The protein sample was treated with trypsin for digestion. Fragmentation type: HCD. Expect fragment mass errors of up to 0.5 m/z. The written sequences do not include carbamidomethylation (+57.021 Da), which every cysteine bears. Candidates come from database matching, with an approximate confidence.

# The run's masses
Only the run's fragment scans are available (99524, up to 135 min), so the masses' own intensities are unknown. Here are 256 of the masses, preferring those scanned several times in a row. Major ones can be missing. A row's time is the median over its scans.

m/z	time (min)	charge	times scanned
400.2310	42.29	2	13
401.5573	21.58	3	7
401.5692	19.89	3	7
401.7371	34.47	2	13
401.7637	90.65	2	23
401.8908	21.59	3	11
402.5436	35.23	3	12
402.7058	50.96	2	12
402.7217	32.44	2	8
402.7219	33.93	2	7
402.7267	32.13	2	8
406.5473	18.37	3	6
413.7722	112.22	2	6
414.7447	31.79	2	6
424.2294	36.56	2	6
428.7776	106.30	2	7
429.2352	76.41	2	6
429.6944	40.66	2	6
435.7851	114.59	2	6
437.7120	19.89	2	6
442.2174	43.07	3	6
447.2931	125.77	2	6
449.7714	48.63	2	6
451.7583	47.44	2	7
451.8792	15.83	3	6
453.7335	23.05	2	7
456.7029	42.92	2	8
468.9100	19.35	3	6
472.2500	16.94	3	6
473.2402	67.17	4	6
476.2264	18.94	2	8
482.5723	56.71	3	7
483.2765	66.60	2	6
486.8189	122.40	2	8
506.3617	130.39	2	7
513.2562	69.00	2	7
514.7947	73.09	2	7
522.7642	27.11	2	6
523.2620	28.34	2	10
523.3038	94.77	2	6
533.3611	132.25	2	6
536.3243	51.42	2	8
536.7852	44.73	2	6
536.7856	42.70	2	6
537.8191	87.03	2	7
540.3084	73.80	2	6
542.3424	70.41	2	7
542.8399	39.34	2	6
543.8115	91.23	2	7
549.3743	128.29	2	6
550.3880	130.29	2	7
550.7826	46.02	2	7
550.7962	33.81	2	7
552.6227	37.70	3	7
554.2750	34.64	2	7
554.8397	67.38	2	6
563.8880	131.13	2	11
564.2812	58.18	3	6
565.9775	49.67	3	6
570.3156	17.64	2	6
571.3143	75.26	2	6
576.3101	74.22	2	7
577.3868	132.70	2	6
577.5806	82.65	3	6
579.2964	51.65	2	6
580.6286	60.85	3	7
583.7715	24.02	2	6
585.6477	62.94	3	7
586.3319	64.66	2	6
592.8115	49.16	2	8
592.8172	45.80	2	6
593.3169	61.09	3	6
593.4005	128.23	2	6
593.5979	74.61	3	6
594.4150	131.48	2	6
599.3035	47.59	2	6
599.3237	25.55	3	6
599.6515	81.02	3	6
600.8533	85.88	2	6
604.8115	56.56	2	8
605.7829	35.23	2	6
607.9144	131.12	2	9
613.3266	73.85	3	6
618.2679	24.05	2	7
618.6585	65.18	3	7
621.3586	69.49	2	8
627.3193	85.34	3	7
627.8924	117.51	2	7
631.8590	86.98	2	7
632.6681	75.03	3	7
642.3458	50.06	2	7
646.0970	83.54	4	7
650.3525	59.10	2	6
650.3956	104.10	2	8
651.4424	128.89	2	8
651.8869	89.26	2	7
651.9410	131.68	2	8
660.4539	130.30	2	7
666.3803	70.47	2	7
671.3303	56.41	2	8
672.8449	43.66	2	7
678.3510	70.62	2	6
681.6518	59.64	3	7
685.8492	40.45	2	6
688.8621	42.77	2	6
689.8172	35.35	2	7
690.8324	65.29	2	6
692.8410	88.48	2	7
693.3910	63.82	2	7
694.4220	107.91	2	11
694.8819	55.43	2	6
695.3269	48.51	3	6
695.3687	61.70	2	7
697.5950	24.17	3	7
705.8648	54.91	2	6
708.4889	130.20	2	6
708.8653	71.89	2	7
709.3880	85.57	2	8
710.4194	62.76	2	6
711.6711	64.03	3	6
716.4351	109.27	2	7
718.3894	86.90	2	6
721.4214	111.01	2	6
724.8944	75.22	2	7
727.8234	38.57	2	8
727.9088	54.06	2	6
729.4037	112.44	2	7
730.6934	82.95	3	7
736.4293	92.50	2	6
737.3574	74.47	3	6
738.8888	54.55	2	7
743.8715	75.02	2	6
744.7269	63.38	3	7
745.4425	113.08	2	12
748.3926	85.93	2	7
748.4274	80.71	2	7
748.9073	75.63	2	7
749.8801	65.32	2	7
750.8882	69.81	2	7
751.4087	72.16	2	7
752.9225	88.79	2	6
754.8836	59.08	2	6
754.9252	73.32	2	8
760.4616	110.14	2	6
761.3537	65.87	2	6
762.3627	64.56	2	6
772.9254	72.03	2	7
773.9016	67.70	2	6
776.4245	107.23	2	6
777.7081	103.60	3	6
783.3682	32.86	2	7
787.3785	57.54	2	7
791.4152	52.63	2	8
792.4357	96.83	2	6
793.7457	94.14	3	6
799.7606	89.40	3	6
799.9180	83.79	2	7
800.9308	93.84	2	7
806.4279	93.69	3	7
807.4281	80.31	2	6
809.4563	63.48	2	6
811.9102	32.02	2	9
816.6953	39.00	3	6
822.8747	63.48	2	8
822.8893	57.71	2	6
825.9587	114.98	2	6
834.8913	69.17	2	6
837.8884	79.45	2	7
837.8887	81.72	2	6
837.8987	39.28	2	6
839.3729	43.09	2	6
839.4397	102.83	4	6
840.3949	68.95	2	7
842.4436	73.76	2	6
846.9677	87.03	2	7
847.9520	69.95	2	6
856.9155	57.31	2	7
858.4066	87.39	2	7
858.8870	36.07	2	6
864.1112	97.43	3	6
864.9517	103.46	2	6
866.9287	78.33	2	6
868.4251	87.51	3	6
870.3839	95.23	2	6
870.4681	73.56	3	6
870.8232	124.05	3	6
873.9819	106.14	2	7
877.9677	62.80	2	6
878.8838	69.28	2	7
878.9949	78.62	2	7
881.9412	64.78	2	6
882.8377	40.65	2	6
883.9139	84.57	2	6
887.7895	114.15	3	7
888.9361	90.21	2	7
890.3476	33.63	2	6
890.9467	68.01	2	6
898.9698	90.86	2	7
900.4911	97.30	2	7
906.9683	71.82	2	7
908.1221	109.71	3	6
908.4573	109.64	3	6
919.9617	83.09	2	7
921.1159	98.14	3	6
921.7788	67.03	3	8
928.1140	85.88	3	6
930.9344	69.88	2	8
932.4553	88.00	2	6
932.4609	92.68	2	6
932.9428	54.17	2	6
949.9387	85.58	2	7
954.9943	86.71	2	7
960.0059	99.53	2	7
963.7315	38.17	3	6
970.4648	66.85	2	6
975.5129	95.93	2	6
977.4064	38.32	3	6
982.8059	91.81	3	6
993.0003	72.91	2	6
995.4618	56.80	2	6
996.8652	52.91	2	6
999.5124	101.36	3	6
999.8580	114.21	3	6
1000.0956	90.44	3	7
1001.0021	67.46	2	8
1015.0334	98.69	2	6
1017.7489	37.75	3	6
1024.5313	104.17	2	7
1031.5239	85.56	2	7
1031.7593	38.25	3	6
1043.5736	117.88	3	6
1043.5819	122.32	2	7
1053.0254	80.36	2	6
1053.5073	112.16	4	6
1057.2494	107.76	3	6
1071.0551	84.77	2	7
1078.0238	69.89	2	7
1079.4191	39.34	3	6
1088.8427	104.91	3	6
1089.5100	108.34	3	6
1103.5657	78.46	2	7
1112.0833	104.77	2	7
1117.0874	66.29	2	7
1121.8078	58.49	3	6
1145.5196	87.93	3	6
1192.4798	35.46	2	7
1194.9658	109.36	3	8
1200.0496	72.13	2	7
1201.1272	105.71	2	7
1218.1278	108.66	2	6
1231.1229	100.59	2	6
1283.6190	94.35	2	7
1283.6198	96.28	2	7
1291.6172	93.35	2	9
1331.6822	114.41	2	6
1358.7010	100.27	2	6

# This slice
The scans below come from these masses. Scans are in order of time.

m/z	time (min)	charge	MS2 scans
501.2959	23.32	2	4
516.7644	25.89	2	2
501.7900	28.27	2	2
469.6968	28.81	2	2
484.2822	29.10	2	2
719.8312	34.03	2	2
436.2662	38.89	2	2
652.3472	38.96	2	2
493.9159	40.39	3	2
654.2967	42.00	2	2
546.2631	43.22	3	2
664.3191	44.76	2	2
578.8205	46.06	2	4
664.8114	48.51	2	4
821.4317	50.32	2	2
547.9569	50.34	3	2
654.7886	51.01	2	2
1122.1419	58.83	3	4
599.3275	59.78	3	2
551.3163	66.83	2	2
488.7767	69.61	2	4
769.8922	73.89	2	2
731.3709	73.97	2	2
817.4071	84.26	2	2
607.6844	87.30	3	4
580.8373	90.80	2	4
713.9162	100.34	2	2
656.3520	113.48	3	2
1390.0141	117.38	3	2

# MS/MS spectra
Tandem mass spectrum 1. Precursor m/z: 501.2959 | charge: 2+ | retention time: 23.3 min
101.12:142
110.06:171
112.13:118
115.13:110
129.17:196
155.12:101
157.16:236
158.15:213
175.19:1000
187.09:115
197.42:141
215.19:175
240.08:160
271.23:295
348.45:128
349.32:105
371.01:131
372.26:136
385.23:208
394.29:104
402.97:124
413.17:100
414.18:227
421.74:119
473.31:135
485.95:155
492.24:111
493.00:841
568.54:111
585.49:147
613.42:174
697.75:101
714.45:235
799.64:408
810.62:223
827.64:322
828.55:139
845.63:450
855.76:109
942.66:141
Call: RQQSLTLR
Certainty: 98%
Explained peaks:
  129.17 a1
  157.16 y1-H2O
  175.19 y1
  271.23 y2-NH3
  372.26 y3-NH3
  385.23 a3
  413.17 b3
  492.24 precursor-H2O 2+
  613.42 b5
  714.45 b6
  827.64 b7
  845.63 y7

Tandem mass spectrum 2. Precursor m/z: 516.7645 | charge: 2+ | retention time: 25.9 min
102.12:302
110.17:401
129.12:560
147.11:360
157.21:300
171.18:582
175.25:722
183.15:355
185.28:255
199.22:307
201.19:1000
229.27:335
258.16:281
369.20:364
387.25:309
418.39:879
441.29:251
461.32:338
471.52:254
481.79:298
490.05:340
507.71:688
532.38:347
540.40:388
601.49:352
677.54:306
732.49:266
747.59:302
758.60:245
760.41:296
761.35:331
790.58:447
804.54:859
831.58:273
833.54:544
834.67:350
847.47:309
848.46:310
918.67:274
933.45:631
Call: VEGDTLPSSK
Certainty: 85%
Explained peaks:
  129.12 y1-H2O
  147.11 y1
  201.19 a2
  229.27 b2
  258.16 a3
  418.39 y4
  507.71 precursor-H2O 2+
  747.59 y7
  804.54 y8
  933.45 y9

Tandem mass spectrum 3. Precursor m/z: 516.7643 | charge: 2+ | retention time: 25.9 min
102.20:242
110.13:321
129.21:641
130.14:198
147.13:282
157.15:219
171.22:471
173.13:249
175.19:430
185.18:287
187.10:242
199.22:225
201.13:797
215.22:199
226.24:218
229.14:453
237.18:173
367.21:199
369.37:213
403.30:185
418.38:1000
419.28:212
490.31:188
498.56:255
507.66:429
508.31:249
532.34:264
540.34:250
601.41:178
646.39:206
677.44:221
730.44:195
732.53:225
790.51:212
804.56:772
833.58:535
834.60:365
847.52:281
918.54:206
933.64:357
The same precursor as scan 2 and at about the same time. Recurring here: that scan's b2, y1, y4, y8 and y9.
Call: VEGDTLPSSK
Certainty: 85%
Explained peaks:
  129.21 y1-H2O
  147.13 y1
  201.13 a2
  229.14 b2
  418.38 y4
  419.28 y4 isotope
  507.66 precursor-H2O 2+
  730.44 y7-NH3
  804.56 y8
  933.64 y9

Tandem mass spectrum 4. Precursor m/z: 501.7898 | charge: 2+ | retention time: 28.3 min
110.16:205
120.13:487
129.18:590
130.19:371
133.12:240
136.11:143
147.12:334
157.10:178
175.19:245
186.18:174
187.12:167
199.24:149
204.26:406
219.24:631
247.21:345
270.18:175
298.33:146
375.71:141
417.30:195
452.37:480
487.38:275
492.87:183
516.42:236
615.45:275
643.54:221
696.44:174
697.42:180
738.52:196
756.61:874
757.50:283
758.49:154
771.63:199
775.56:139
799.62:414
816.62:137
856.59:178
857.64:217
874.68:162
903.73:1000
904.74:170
Call: VFLRPGEGK
Certainty: 99%
Explained peaks:
  120.13 imm(F)
  129.18 y1-H2O
  147.12 y1
  186.18 y2-H2O
  204.26 y2
  219.24 a2
  247.21 b2
  452.37 y8 2+
  487.38 y5
  492.87 precursor-H2O 2+
  516.42 b4
  643.54 y6
  738.52 y7-H2O
  756.61 y7
  757.50 y7 isotope
  799.62 b7
  856.59 b8
  903.73 y8
  904.74 y8 isotope

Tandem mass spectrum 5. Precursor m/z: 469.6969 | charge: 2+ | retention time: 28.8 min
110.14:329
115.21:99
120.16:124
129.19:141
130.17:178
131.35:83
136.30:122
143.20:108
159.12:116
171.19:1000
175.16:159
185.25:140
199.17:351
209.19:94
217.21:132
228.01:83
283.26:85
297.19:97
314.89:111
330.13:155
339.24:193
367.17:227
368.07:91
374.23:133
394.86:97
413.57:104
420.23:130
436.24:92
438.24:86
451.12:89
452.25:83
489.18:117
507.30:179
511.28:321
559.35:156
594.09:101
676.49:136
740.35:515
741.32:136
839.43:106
Call: unknown

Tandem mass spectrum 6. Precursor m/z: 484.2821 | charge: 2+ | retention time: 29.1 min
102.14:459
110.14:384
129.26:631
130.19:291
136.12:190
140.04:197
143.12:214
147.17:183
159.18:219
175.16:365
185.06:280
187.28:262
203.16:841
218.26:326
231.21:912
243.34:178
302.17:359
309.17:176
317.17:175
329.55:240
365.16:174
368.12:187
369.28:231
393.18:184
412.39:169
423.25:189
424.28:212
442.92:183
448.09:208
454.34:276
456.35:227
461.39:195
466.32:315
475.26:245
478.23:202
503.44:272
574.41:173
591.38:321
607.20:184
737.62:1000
Call: TEAVLHGIK
Certainty: 99%
Explained peaks:
  110.14 imm(H)
  129.26 y1-H2O
  147.17 y1
  203.16 a2
  231.21 b2
  302.17 b3
  317.17 y3
  369.28 y7 2+
  454.34 y4
  475.26 precursor-H2O 2+
  737.62 y7

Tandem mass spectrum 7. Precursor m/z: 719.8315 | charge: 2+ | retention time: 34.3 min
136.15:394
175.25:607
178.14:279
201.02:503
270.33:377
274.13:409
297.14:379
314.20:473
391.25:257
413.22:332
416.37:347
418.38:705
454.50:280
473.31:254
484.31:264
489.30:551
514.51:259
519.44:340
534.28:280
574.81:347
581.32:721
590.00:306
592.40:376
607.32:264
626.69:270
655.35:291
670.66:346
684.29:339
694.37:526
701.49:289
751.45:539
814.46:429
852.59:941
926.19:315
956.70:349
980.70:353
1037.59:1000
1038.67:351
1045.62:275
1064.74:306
Call: TGDQGQTGLYGADR
Certainty: 99%
Explained peaks:
  136.15 imm(Y)
  175.25 y1
  274.13 b3
  418.38 y4
  519.44 y10 2+
  581.32 y5
  694.37 y6
  751.45 y7
  852.59 y8
  980.70 y9
  1037.59 y10
  1038.67 y10 isotope

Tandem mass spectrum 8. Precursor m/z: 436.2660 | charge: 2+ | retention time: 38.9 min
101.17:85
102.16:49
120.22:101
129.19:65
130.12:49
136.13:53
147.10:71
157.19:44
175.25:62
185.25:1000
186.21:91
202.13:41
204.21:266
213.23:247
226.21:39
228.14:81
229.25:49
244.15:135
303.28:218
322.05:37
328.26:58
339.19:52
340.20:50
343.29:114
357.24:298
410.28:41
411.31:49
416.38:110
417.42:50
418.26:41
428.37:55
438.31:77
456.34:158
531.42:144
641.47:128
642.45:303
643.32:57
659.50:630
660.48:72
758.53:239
Call: IVQDLVGK
Certainty: 99%
Explained peaks:
  129.19 y1-H2O
  147.10 y1
  185.25 a2
  204.21 y2
  213.23 b2
  303.28 y3
  416.38 y4
  438.31 b4-H2O
  456.34 b4
  531.42 y5
  641.47 y6-H2O
  642.45 y6-NH3
  643.32 y6-NH3 isotope
  659.50 y6
  660.48 y6 isotope
  758.53 y7

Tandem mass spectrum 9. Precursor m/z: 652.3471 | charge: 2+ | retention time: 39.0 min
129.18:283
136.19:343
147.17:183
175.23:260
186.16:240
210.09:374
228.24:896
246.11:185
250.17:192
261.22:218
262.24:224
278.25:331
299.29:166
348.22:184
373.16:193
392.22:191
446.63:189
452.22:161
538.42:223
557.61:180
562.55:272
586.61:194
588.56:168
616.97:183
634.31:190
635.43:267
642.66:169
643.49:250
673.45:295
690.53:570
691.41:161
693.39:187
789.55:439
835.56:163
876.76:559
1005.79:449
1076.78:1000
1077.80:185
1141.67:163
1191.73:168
Call: INAESVQTINSK
Certainty: 99%
Explained peaks:
  129.18 y1-H2O
  147.17 y1
  228.24 b2
  299.29 b3
  348.22 y3
  562.55 y5
  643.49 precursor-H2O 2+
  690.53 y6
  691.41 y6 isotope
  789.55 y7
  876.76 y8
  1005.79 y9
  1076.78 y10
  1077.80 y10 isotope

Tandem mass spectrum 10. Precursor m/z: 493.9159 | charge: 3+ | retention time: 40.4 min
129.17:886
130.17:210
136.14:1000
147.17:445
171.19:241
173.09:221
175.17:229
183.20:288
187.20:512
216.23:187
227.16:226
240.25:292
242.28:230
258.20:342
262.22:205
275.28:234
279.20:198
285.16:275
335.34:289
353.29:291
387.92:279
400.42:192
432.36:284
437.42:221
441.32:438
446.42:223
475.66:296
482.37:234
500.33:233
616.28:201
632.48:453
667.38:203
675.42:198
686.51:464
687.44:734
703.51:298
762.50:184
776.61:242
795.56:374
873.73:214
Call: EKLQGEYDELQK
Certainty: 99%
Explained peaks:
  129.17 y1-H2O
  136.14 imm(Y)
  147.17 y1
  240.25 b2-H2O
  258.20 b2
  275.28 y2
  353.29 b3-H2O
  500.33 y4-NH3
  632.48 y5
  795.56 y6

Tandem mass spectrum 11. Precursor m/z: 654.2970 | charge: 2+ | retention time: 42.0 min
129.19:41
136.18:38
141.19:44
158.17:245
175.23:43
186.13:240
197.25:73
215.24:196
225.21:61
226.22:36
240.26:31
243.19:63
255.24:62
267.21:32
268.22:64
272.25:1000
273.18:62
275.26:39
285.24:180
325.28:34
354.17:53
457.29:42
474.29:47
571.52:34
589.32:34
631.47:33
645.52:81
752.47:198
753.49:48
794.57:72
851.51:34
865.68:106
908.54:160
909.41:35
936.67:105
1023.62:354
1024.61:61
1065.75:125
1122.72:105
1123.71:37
Call: NAVDGVYDSDPR
Certainty: 99%
Explained peaks:
  136.18 imm(Y)
  158.17 a2 or y1-NH3
  175.23 y1
  186.13 b2
  255.24 y2-NH3
  267.21 b3-H2O
  268.22 b3-NH3
  272.25 y2
  285.24 b3
  474.29 y4
  589.32 y5
  645.52 precursor-H2O 2+
  752.47 y6
  753.49 y6 isotope
  851.51 y7
  908.54 y8
  909.41 y8 isotope
  1023.62 y9
  1024.61 y9 isotope
  1122.72 y10
  1123.71 y10 isotope

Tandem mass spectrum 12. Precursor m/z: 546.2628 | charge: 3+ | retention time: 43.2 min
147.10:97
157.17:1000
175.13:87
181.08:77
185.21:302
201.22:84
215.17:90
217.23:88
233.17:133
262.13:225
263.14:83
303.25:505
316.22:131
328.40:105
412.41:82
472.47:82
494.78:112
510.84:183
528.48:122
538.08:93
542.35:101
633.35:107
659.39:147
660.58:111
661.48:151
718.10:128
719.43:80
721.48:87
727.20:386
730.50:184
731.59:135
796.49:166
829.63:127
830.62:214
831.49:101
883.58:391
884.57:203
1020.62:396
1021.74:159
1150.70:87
Call: AIMTTVHSYTNDQR
Certainty: 99%
Explained peaks:
  157.17 a2 or y1-H2O
  175.13 y1
  185.21 b2
  303.25 y2
  316.22 b3
  412.41 b8-H2O 2+
  510.84 y8 2+
  633.35 y5
  661.48 y11 2+
  718.10 y12-H2O 2+
  727.20 y12 2+
  796.49 y6
  883.58 y7
  884.57 y7 isotope
  1020.62 y8
  1021.74 y8 isotope

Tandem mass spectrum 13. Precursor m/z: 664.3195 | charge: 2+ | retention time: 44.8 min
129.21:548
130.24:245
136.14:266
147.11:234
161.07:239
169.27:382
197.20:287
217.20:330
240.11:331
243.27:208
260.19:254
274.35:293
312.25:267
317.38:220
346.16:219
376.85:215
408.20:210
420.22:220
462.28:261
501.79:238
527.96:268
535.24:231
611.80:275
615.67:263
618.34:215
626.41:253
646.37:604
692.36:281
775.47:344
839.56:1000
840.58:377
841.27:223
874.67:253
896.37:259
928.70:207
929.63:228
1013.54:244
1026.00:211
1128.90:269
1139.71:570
Call: STGGSVFNM[+15.9949]NGIK
Certainty: 99%
Explained peaks:
  129.21 y1-H2O
  147.11 y1
  161.07 a2
  243.27 y2-NH3
  260.19 y2
  317.38 y3
  420.22 y7 2+
  618.34 b7-H2O
  692.36 y6
  839.56 y7
  840.58 y7 isotope
  1139.71 y11

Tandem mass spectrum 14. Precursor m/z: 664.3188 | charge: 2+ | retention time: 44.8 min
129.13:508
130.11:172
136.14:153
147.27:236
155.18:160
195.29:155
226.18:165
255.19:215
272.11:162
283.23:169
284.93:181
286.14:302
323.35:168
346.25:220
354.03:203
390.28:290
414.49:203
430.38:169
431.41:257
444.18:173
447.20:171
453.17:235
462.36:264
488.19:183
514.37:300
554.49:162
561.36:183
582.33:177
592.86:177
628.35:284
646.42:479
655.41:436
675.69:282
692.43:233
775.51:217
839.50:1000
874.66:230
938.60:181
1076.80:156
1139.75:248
Same precursor as scan 13 and at about the same time. The peaks in common include that scan's y1, y6, y7 and y11.
Call: STGGSVFNM[+15.9949]NGIK
Certainty: 99%
Explained peaks:
  129.13 y1-H2O
  147.27 y1
  390.28 b5
  431.41 y4
  561.36 y5-NH3 or y11-H2O 2+
  655.41 precursor-H2O 2+
  692.43 y6
  839.50 y7
  938.60 y8
  1139.75 y11

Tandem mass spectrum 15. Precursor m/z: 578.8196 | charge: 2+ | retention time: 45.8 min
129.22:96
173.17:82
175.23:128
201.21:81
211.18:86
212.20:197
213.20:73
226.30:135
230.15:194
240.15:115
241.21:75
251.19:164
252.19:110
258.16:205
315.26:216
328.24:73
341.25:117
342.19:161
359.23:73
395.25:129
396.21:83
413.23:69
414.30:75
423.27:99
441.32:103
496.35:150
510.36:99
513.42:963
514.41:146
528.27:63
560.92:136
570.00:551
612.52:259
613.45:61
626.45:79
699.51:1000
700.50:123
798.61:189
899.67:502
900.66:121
Call: QETVSVPLQR
Certainty: 99%
Explained peaks:
  175.23 y1
  230.15 a2
  240.15 b2-H2O
  258.16 b2
  341.25 b3-H2O
  342.19 b3-NH3
  359.23 b3
  441.32 b4-NH3
  496.35 y4-NH3
  513.42 y4
  514.41 y4 isotope
  528.27 b5-NH3
  570.00 precursor-H2O 2+
  612.52 y5
  613.45 y5 isotope
  626.45 b6-H2O
  699.51 y6
  700.50 y6 isotope
  798.61 y7
  899.67 y8
  900.66 y8 isotope

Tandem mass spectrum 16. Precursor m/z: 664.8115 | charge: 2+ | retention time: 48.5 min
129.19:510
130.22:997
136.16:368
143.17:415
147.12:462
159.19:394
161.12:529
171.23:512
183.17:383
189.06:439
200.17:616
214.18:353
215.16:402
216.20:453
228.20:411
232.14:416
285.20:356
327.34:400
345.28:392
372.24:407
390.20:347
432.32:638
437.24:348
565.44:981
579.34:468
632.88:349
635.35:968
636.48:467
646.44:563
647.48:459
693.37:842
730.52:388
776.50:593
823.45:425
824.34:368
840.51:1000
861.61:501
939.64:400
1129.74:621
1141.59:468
Call: STGGSVFNM[+15.9949]N[+0.9840]GIK
Certainty: 80%
Explained peaks:
  129.19 y1-H2O
  147.12 y1
  161.12 a2
  189.06 b2
  285.20 b4-H2O
  372.24 b5-H2O
  390.20 b5
  432.32 y4
  579.34 y5
  693.37 y6
  840.51 y7
  939.64 y8

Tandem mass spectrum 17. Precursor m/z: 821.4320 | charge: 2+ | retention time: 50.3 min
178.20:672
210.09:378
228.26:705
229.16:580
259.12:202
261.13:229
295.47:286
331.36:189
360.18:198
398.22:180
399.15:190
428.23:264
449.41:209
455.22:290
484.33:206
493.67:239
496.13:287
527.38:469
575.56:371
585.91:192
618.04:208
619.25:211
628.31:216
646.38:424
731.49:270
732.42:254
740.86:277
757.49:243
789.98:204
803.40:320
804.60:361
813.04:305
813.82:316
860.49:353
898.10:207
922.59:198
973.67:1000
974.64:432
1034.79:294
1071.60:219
Call: VQVQVIDVDEGRER
Certainty: 90%
Explained peaks:
  210.09 b2-H2O
  228.26 b2
  455.22 b4
  628.31 y5-H2O
  646.38 y5
  860.49 y7
  1071.60 y9-NH3

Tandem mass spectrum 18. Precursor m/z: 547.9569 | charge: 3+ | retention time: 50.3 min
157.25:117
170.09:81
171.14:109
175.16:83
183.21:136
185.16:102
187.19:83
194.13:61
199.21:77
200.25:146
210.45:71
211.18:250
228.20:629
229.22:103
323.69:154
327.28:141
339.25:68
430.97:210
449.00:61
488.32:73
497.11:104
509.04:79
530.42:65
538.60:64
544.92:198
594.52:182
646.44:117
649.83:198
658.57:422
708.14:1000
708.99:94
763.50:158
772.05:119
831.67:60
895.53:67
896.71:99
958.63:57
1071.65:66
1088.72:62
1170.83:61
Call: VQVQVIDVDEGRER
Certainty: 99%
Explained peaks:
  157.25 y1-H2O
  175.16 y1
  200.25 a2
  211.18 b2-NH3
  228.20 b2
  323.69 y5 2+
  327.28 b3
  430.97 y7 2+
  488.32 y8 2+
  544.92 y9 2+
  594.52 y10 2+
  646.44 y5
  658.57 y11 2+
  708.14 y12 2+
  772.05 y13 2+
  958.63 y8-NH3
  1071.65 y9-NH3
  1088.72 y9

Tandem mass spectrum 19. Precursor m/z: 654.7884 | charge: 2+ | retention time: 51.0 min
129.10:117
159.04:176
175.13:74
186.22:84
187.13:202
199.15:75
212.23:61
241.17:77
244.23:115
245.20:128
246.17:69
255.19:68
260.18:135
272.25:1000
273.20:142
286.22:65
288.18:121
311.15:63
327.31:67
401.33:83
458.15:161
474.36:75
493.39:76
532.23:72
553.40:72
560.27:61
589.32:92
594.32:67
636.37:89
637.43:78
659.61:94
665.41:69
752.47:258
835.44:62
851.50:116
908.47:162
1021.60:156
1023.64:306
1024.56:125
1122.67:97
Relative to scan 11, the neutral mass is about 0.98 Da heavier. The peaks in common include that scan's y2, y4, y5, y6, y7, y8, y9 and y10.
Call: N[+0.9840]AVDGVYDSDPR
Certainty: 98%
Explained peaks:
  159.04 a2
  175.13 y1
  187.13 b2
  255.19 y2-NH3
  272.25 y2
  286.22 b3
  401.33 b4
  458.15 b5
  474.36 y4
  589.32 y5
  752.47 y6
  835.44 b8
  851.50 y7
  908.47 y8
  1023.64 y9
  1024.56 y9 isotope
  1122.67 y10

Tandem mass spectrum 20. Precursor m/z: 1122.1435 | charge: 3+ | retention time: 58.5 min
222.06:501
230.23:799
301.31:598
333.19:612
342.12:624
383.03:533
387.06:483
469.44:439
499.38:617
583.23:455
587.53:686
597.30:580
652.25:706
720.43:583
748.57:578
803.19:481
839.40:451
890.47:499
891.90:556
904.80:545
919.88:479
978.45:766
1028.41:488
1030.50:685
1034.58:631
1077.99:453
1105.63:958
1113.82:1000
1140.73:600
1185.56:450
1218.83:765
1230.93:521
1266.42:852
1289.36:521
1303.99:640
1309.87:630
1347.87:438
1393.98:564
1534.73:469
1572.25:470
Call: no reliable match

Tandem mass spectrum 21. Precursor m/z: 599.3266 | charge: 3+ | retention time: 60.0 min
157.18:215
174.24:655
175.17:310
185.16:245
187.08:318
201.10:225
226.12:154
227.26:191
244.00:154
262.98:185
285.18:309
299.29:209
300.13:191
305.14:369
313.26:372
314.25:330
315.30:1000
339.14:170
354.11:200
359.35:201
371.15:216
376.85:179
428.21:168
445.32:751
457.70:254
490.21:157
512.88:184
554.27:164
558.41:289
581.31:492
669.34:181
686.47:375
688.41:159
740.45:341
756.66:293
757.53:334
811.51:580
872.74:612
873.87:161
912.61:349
Call: ASVKPDAAAIDAQLAQAR
Certainty: 99%
Explained peaks:
  157.18 y1-H2O
  175.17 y1
  445.32 y4
  558.41 y5
  581.31 b6-NH3
  669.34 b7
  686.47 y6
  740.45 b8
  757.53 y7
  811.51 b9 or b17 2+

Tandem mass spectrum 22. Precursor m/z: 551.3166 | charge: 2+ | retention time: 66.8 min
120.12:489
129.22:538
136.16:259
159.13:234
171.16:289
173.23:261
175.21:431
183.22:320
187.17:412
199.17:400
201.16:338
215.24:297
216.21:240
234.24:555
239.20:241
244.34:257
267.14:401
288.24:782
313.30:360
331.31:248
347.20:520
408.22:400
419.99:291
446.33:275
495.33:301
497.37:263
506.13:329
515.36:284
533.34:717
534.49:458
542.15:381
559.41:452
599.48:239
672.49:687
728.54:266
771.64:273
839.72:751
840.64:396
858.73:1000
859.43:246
Call: SGVSVLLVGDR
Certainty: 99%
Explained peaks:
  175.21 y1
  244.34 b3
  313.30 b4-H2O
  331.31 b4
  347.20 y3
  446.33 y4
  515.36 a6
  542.15 precursor-H2O 2+
  559.41 y5
  672.49 y6
  771.64 y7
  858.73 y8

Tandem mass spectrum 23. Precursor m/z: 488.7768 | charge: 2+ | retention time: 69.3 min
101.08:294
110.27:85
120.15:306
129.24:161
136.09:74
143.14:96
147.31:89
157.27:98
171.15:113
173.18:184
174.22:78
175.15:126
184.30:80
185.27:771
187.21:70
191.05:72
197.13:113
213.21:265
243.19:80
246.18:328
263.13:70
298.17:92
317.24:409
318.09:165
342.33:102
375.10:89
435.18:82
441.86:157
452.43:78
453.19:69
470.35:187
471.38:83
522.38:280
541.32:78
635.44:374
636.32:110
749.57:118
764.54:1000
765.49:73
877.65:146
Call: VIELFEAR
Certainty: 99%
Explained peaks:
  120.15 imm(F)
  157.27 y1-H2O
  175.15 y1
  185.27 a2
  213.21 b2
  246.18 y2
  342.33 b3
  522.38 y4
  635.44 y5
  636.32 y5 isotope
  764.54 y6
  765.49 y6 isotope
  877.65 y7

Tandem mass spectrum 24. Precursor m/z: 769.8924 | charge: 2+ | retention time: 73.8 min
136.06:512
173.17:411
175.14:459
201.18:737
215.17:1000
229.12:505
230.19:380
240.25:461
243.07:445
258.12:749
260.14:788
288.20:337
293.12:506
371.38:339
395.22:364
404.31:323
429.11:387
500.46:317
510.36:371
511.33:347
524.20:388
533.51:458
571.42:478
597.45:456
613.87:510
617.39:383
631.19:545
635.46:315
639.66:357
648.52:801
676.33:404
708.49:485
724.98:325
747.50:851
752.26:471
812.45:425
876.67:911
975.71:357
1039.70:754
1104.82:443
Call: LEQEYEVQM[+15.9949]ILK
Certainty: 99%
Explained peaks:
  136.06 imm(Y)
  215.17 a2
  243.07 b2
  260.14 y2
  371.38 b3
  500.46 b4
  648.52 y5
  747.50 y6
  876.67 y7
  1039.70 y8

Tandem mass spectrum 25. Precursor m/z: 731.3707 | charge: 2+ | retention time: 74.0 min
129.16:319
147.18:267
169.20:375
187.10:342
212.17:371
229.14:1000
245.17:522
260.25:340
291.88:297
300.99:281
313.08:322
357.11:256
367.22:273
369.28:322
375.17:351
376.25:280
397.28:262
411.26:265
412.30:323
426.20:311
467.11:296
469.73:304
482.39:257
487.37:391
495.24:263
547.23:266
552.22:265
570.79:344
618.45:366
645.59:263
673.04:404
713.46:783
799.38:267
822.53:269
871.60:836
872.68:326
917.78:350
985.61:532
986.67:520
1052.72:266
Call: NNTFNPQSLADLK
Certainty: 99%
Explained peaks:
  129.16 y1-H2O
  147.18 y1
  212.17 b2-NH3
  229.14 b2
  260.25 y2
  313.08 b3-NH3
  375.17 y3
  799.38 b7-NH3
  871.60 y8
  872.68 y8 isotope
  985.61 y9

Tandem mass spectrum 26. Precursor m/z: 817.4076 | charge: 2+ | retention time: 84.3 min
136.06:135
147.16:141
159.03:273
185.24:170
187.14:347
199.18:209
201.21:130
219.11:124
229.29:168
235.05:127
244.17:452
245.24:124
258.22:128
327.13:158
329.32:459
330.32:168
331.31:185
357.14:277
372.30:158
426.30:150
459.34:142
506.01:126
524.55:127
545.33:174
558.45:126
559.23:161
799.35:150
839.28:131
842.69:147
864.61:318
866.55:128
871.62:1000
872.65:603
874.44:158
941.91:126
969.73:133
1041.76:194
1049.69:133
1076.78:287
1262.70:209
Call: NEQGELVGFDVDIAK
Certainty: 99%
Explained peaks:
  147.16 y1
  201.21 y2-NH3
  244.17 b2
  331.31 y3
  372.30 b3
  545.33 y5
  558.45 b5
  864.61 y8
  1076.78 y10
  1262.70 y12

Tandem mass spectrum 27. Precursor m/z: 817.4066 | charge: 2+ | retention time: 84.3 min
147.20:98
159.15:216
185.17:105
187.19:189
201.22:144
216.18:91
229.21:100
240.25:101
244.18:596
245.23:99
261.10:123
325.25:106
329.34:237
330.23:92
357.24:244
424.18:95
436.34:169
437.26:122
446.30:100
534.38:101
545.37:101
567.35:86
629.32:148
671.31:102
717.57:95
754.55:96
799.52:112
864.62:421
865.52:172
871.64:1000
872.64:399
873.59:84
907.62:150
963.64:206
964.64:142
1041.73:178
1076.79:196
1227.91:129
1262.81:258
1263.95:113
The same precursor as scan 26 and at about the same time. Shared peaks include scan 26's b2, y1, y5, y8, y10 and y12.
Call: NEQGELVGFDVDIAK
Certainty: 99%
Explained peaks:
  147.20 y1
  201.22 y2-NH3
  216.18 a2
  244.18 b2
  446.30 y4
  545.37 y5
  671.31 b6
  799.52 a8
  864.62 y8
  865.52 y8 isotope
  963.64 y9
  964.64 y9 isotope
  1076.79 y10
  1262.81 y12
  1263.95 y12 isotope

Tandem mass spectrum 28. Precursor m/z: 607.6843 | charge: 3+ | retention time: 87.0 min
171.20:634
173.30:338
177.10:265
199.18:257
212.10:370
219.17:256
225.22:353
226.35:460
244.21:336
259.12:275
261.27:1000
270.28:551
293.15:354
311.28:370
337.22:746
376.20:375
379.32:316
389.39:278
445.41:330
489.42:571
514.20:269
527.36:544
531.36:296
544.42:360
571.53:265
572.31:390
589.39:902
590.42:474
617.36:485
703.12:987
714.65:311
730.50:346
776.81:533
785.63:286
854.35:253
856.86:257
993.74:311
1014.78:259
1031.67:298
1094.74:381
Call: LGVFPNVTHAAGLVAINK
Certainty: 99%
Explained peaks:
  171.20 b2
  261.27 y2
  270.28 b3
  389.39 a4
  445.41 y4
  544.42 y5
  703.12 y14 2+
  714.65 y7
  776.81 y15 2+
  785.63 y8
  854.35 y17 2+
  993.74 y10
  1094.74 y11

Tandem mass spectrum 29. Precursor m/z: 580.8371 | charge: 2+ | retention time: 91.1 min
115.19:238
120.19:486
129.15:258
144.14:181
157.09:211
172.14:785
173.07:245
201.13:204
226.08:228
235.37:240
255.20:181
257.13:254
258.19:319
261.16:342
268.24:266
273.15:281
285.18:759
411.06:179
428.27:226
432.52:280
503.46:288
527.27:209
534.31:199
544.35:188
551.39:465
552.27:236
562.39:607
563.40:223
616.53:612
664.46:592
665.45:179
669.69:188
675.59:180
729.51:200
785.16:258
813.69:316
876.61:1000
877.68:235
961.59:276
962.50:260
Call: NGIFIIDLQK
Certainty: 99%
Explained peaks:
  120.19 imm(F)
  129.15 y1-H2O
  144.14 a2
  172.14 b2
  257.13 a3 or y2-H2O
  268.24 b3-NH3
  285.18 b3
  432.52 b4
  503.46 y4
  527.27 b5-H2O
  616.53 y5
  729.51 y6
  876.61 y7
  877.68 y7 isotope

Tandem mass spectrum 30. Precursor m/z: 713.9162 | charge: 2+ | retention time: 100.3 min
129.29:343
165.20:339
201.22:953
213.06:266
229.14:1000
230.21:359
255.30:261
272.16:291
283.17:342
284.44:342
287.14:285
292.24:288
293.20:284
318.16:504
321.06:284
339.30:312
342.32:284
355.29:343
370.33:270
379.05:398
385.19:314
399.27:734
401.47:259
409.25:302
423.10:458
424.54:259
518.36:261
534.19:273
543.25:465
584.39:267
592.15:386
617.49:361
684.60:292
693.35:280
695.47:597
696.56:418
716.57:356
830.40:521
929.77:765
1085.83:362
Call: DLIGVVNVVSLGGGK
Certainty: 99%
Explained peaks:
  129.29 y1-H2O
  201.22 a2
  229.14 b2
  318.16 y4
  342.32 b3
  399.27 b4
  518.36 y6
  617.49 y7
  693.35 b7-H2O
  716.57 y8
  830.40 y9
  929.77 y10
  1085.83 y12

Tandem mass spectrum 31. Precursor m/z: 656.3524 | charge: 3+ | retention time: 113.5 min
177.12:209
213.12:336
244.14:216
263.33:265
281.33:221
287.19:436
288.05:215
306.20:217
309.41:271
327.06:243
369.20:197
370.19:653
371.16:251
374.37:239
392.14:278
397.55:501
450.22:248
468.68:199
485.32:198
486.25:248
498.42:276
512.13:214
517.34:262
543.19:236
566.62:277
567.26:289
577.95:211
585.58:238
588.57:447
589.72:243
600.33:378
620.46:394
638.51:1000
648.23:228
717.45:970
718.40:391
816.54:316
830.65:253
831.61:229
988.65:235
Call: KSTAESIVYSALETLAQR
Certainty: 90%
Explained peaks:
  244.14 y4 2+
  370.19 b4-H2O
  374.37 y3
  517.34 b5
  588.57 y5
  717.45 y6 or b7
  816.54 b8
  830.65 y7
  988.65 y9

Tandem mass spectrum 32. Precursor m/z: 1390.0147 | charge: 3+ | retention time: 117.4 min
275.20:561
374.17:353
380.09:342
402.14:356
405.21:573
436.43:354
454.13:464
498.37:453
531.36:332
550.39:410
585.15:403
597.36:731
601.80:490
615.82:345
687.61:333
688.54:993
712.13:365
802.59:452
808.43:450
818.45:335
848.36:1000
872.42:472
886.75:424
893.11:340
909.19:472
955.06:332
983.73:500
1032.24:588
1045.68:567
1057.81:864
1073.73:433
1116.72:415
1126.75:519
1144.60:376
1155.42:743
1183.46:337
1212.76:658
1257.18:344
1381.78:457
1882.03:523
Call: unidentified

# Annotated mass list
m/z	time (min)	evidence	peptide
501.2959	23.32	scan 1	RQQSLTLR
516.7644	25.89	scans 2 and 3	VEGDTLPSSK
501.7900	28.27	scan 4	VFLRPGEGK
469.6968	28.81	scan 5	unlabelled
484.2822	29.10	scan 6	TEAVLHGIK
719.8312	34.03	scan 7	TGDQGQTGLYGADR
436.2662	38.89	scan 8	IVQDLVGK
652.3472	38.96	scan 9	INAESVQTINSK
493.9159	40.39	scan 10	EKLQGEYDELQK
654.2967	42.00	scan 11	NAVDGVYDSDPR
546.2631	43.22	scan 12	AIMTTVHSYTNDQR
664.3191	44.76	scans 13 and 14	STGGSVFNM[+15.9949]NGIK
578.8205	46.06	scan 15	QETVSVPLQR
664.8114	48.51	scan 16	STGGSVFNM[+15.9949]N[+0.9840]GIK (uncertain)
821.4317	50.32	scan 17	VQVQVIDVDEGRER
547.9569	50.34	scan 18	VQVQVIDVDEGRER
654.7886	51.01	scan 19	N[+0.9840]AVDGVYDSDPR
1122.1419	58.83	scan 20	unlabelled
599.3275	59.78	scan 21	ASVKPDAAAIDAQLAQAR
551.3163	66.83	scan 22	SGVSVLLVGDR
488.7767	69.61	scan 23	VIELFEAR
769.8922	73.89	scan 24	LEQEYEVQM[+15.9949]ILK
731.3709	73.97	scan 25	NNTFNPQSLADLK
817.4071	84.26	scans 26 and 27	NEQGELVGFDVDIAK
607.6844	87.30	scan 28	LGVFPNVTHAAGLVAINK
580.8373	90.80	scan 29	NGIFIIDLQK
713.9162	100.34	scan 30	DLIGVVNVVSLGGGK
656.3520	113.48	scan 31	KSTAESIVYSALETLAQR
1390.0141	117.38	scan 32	unlabelled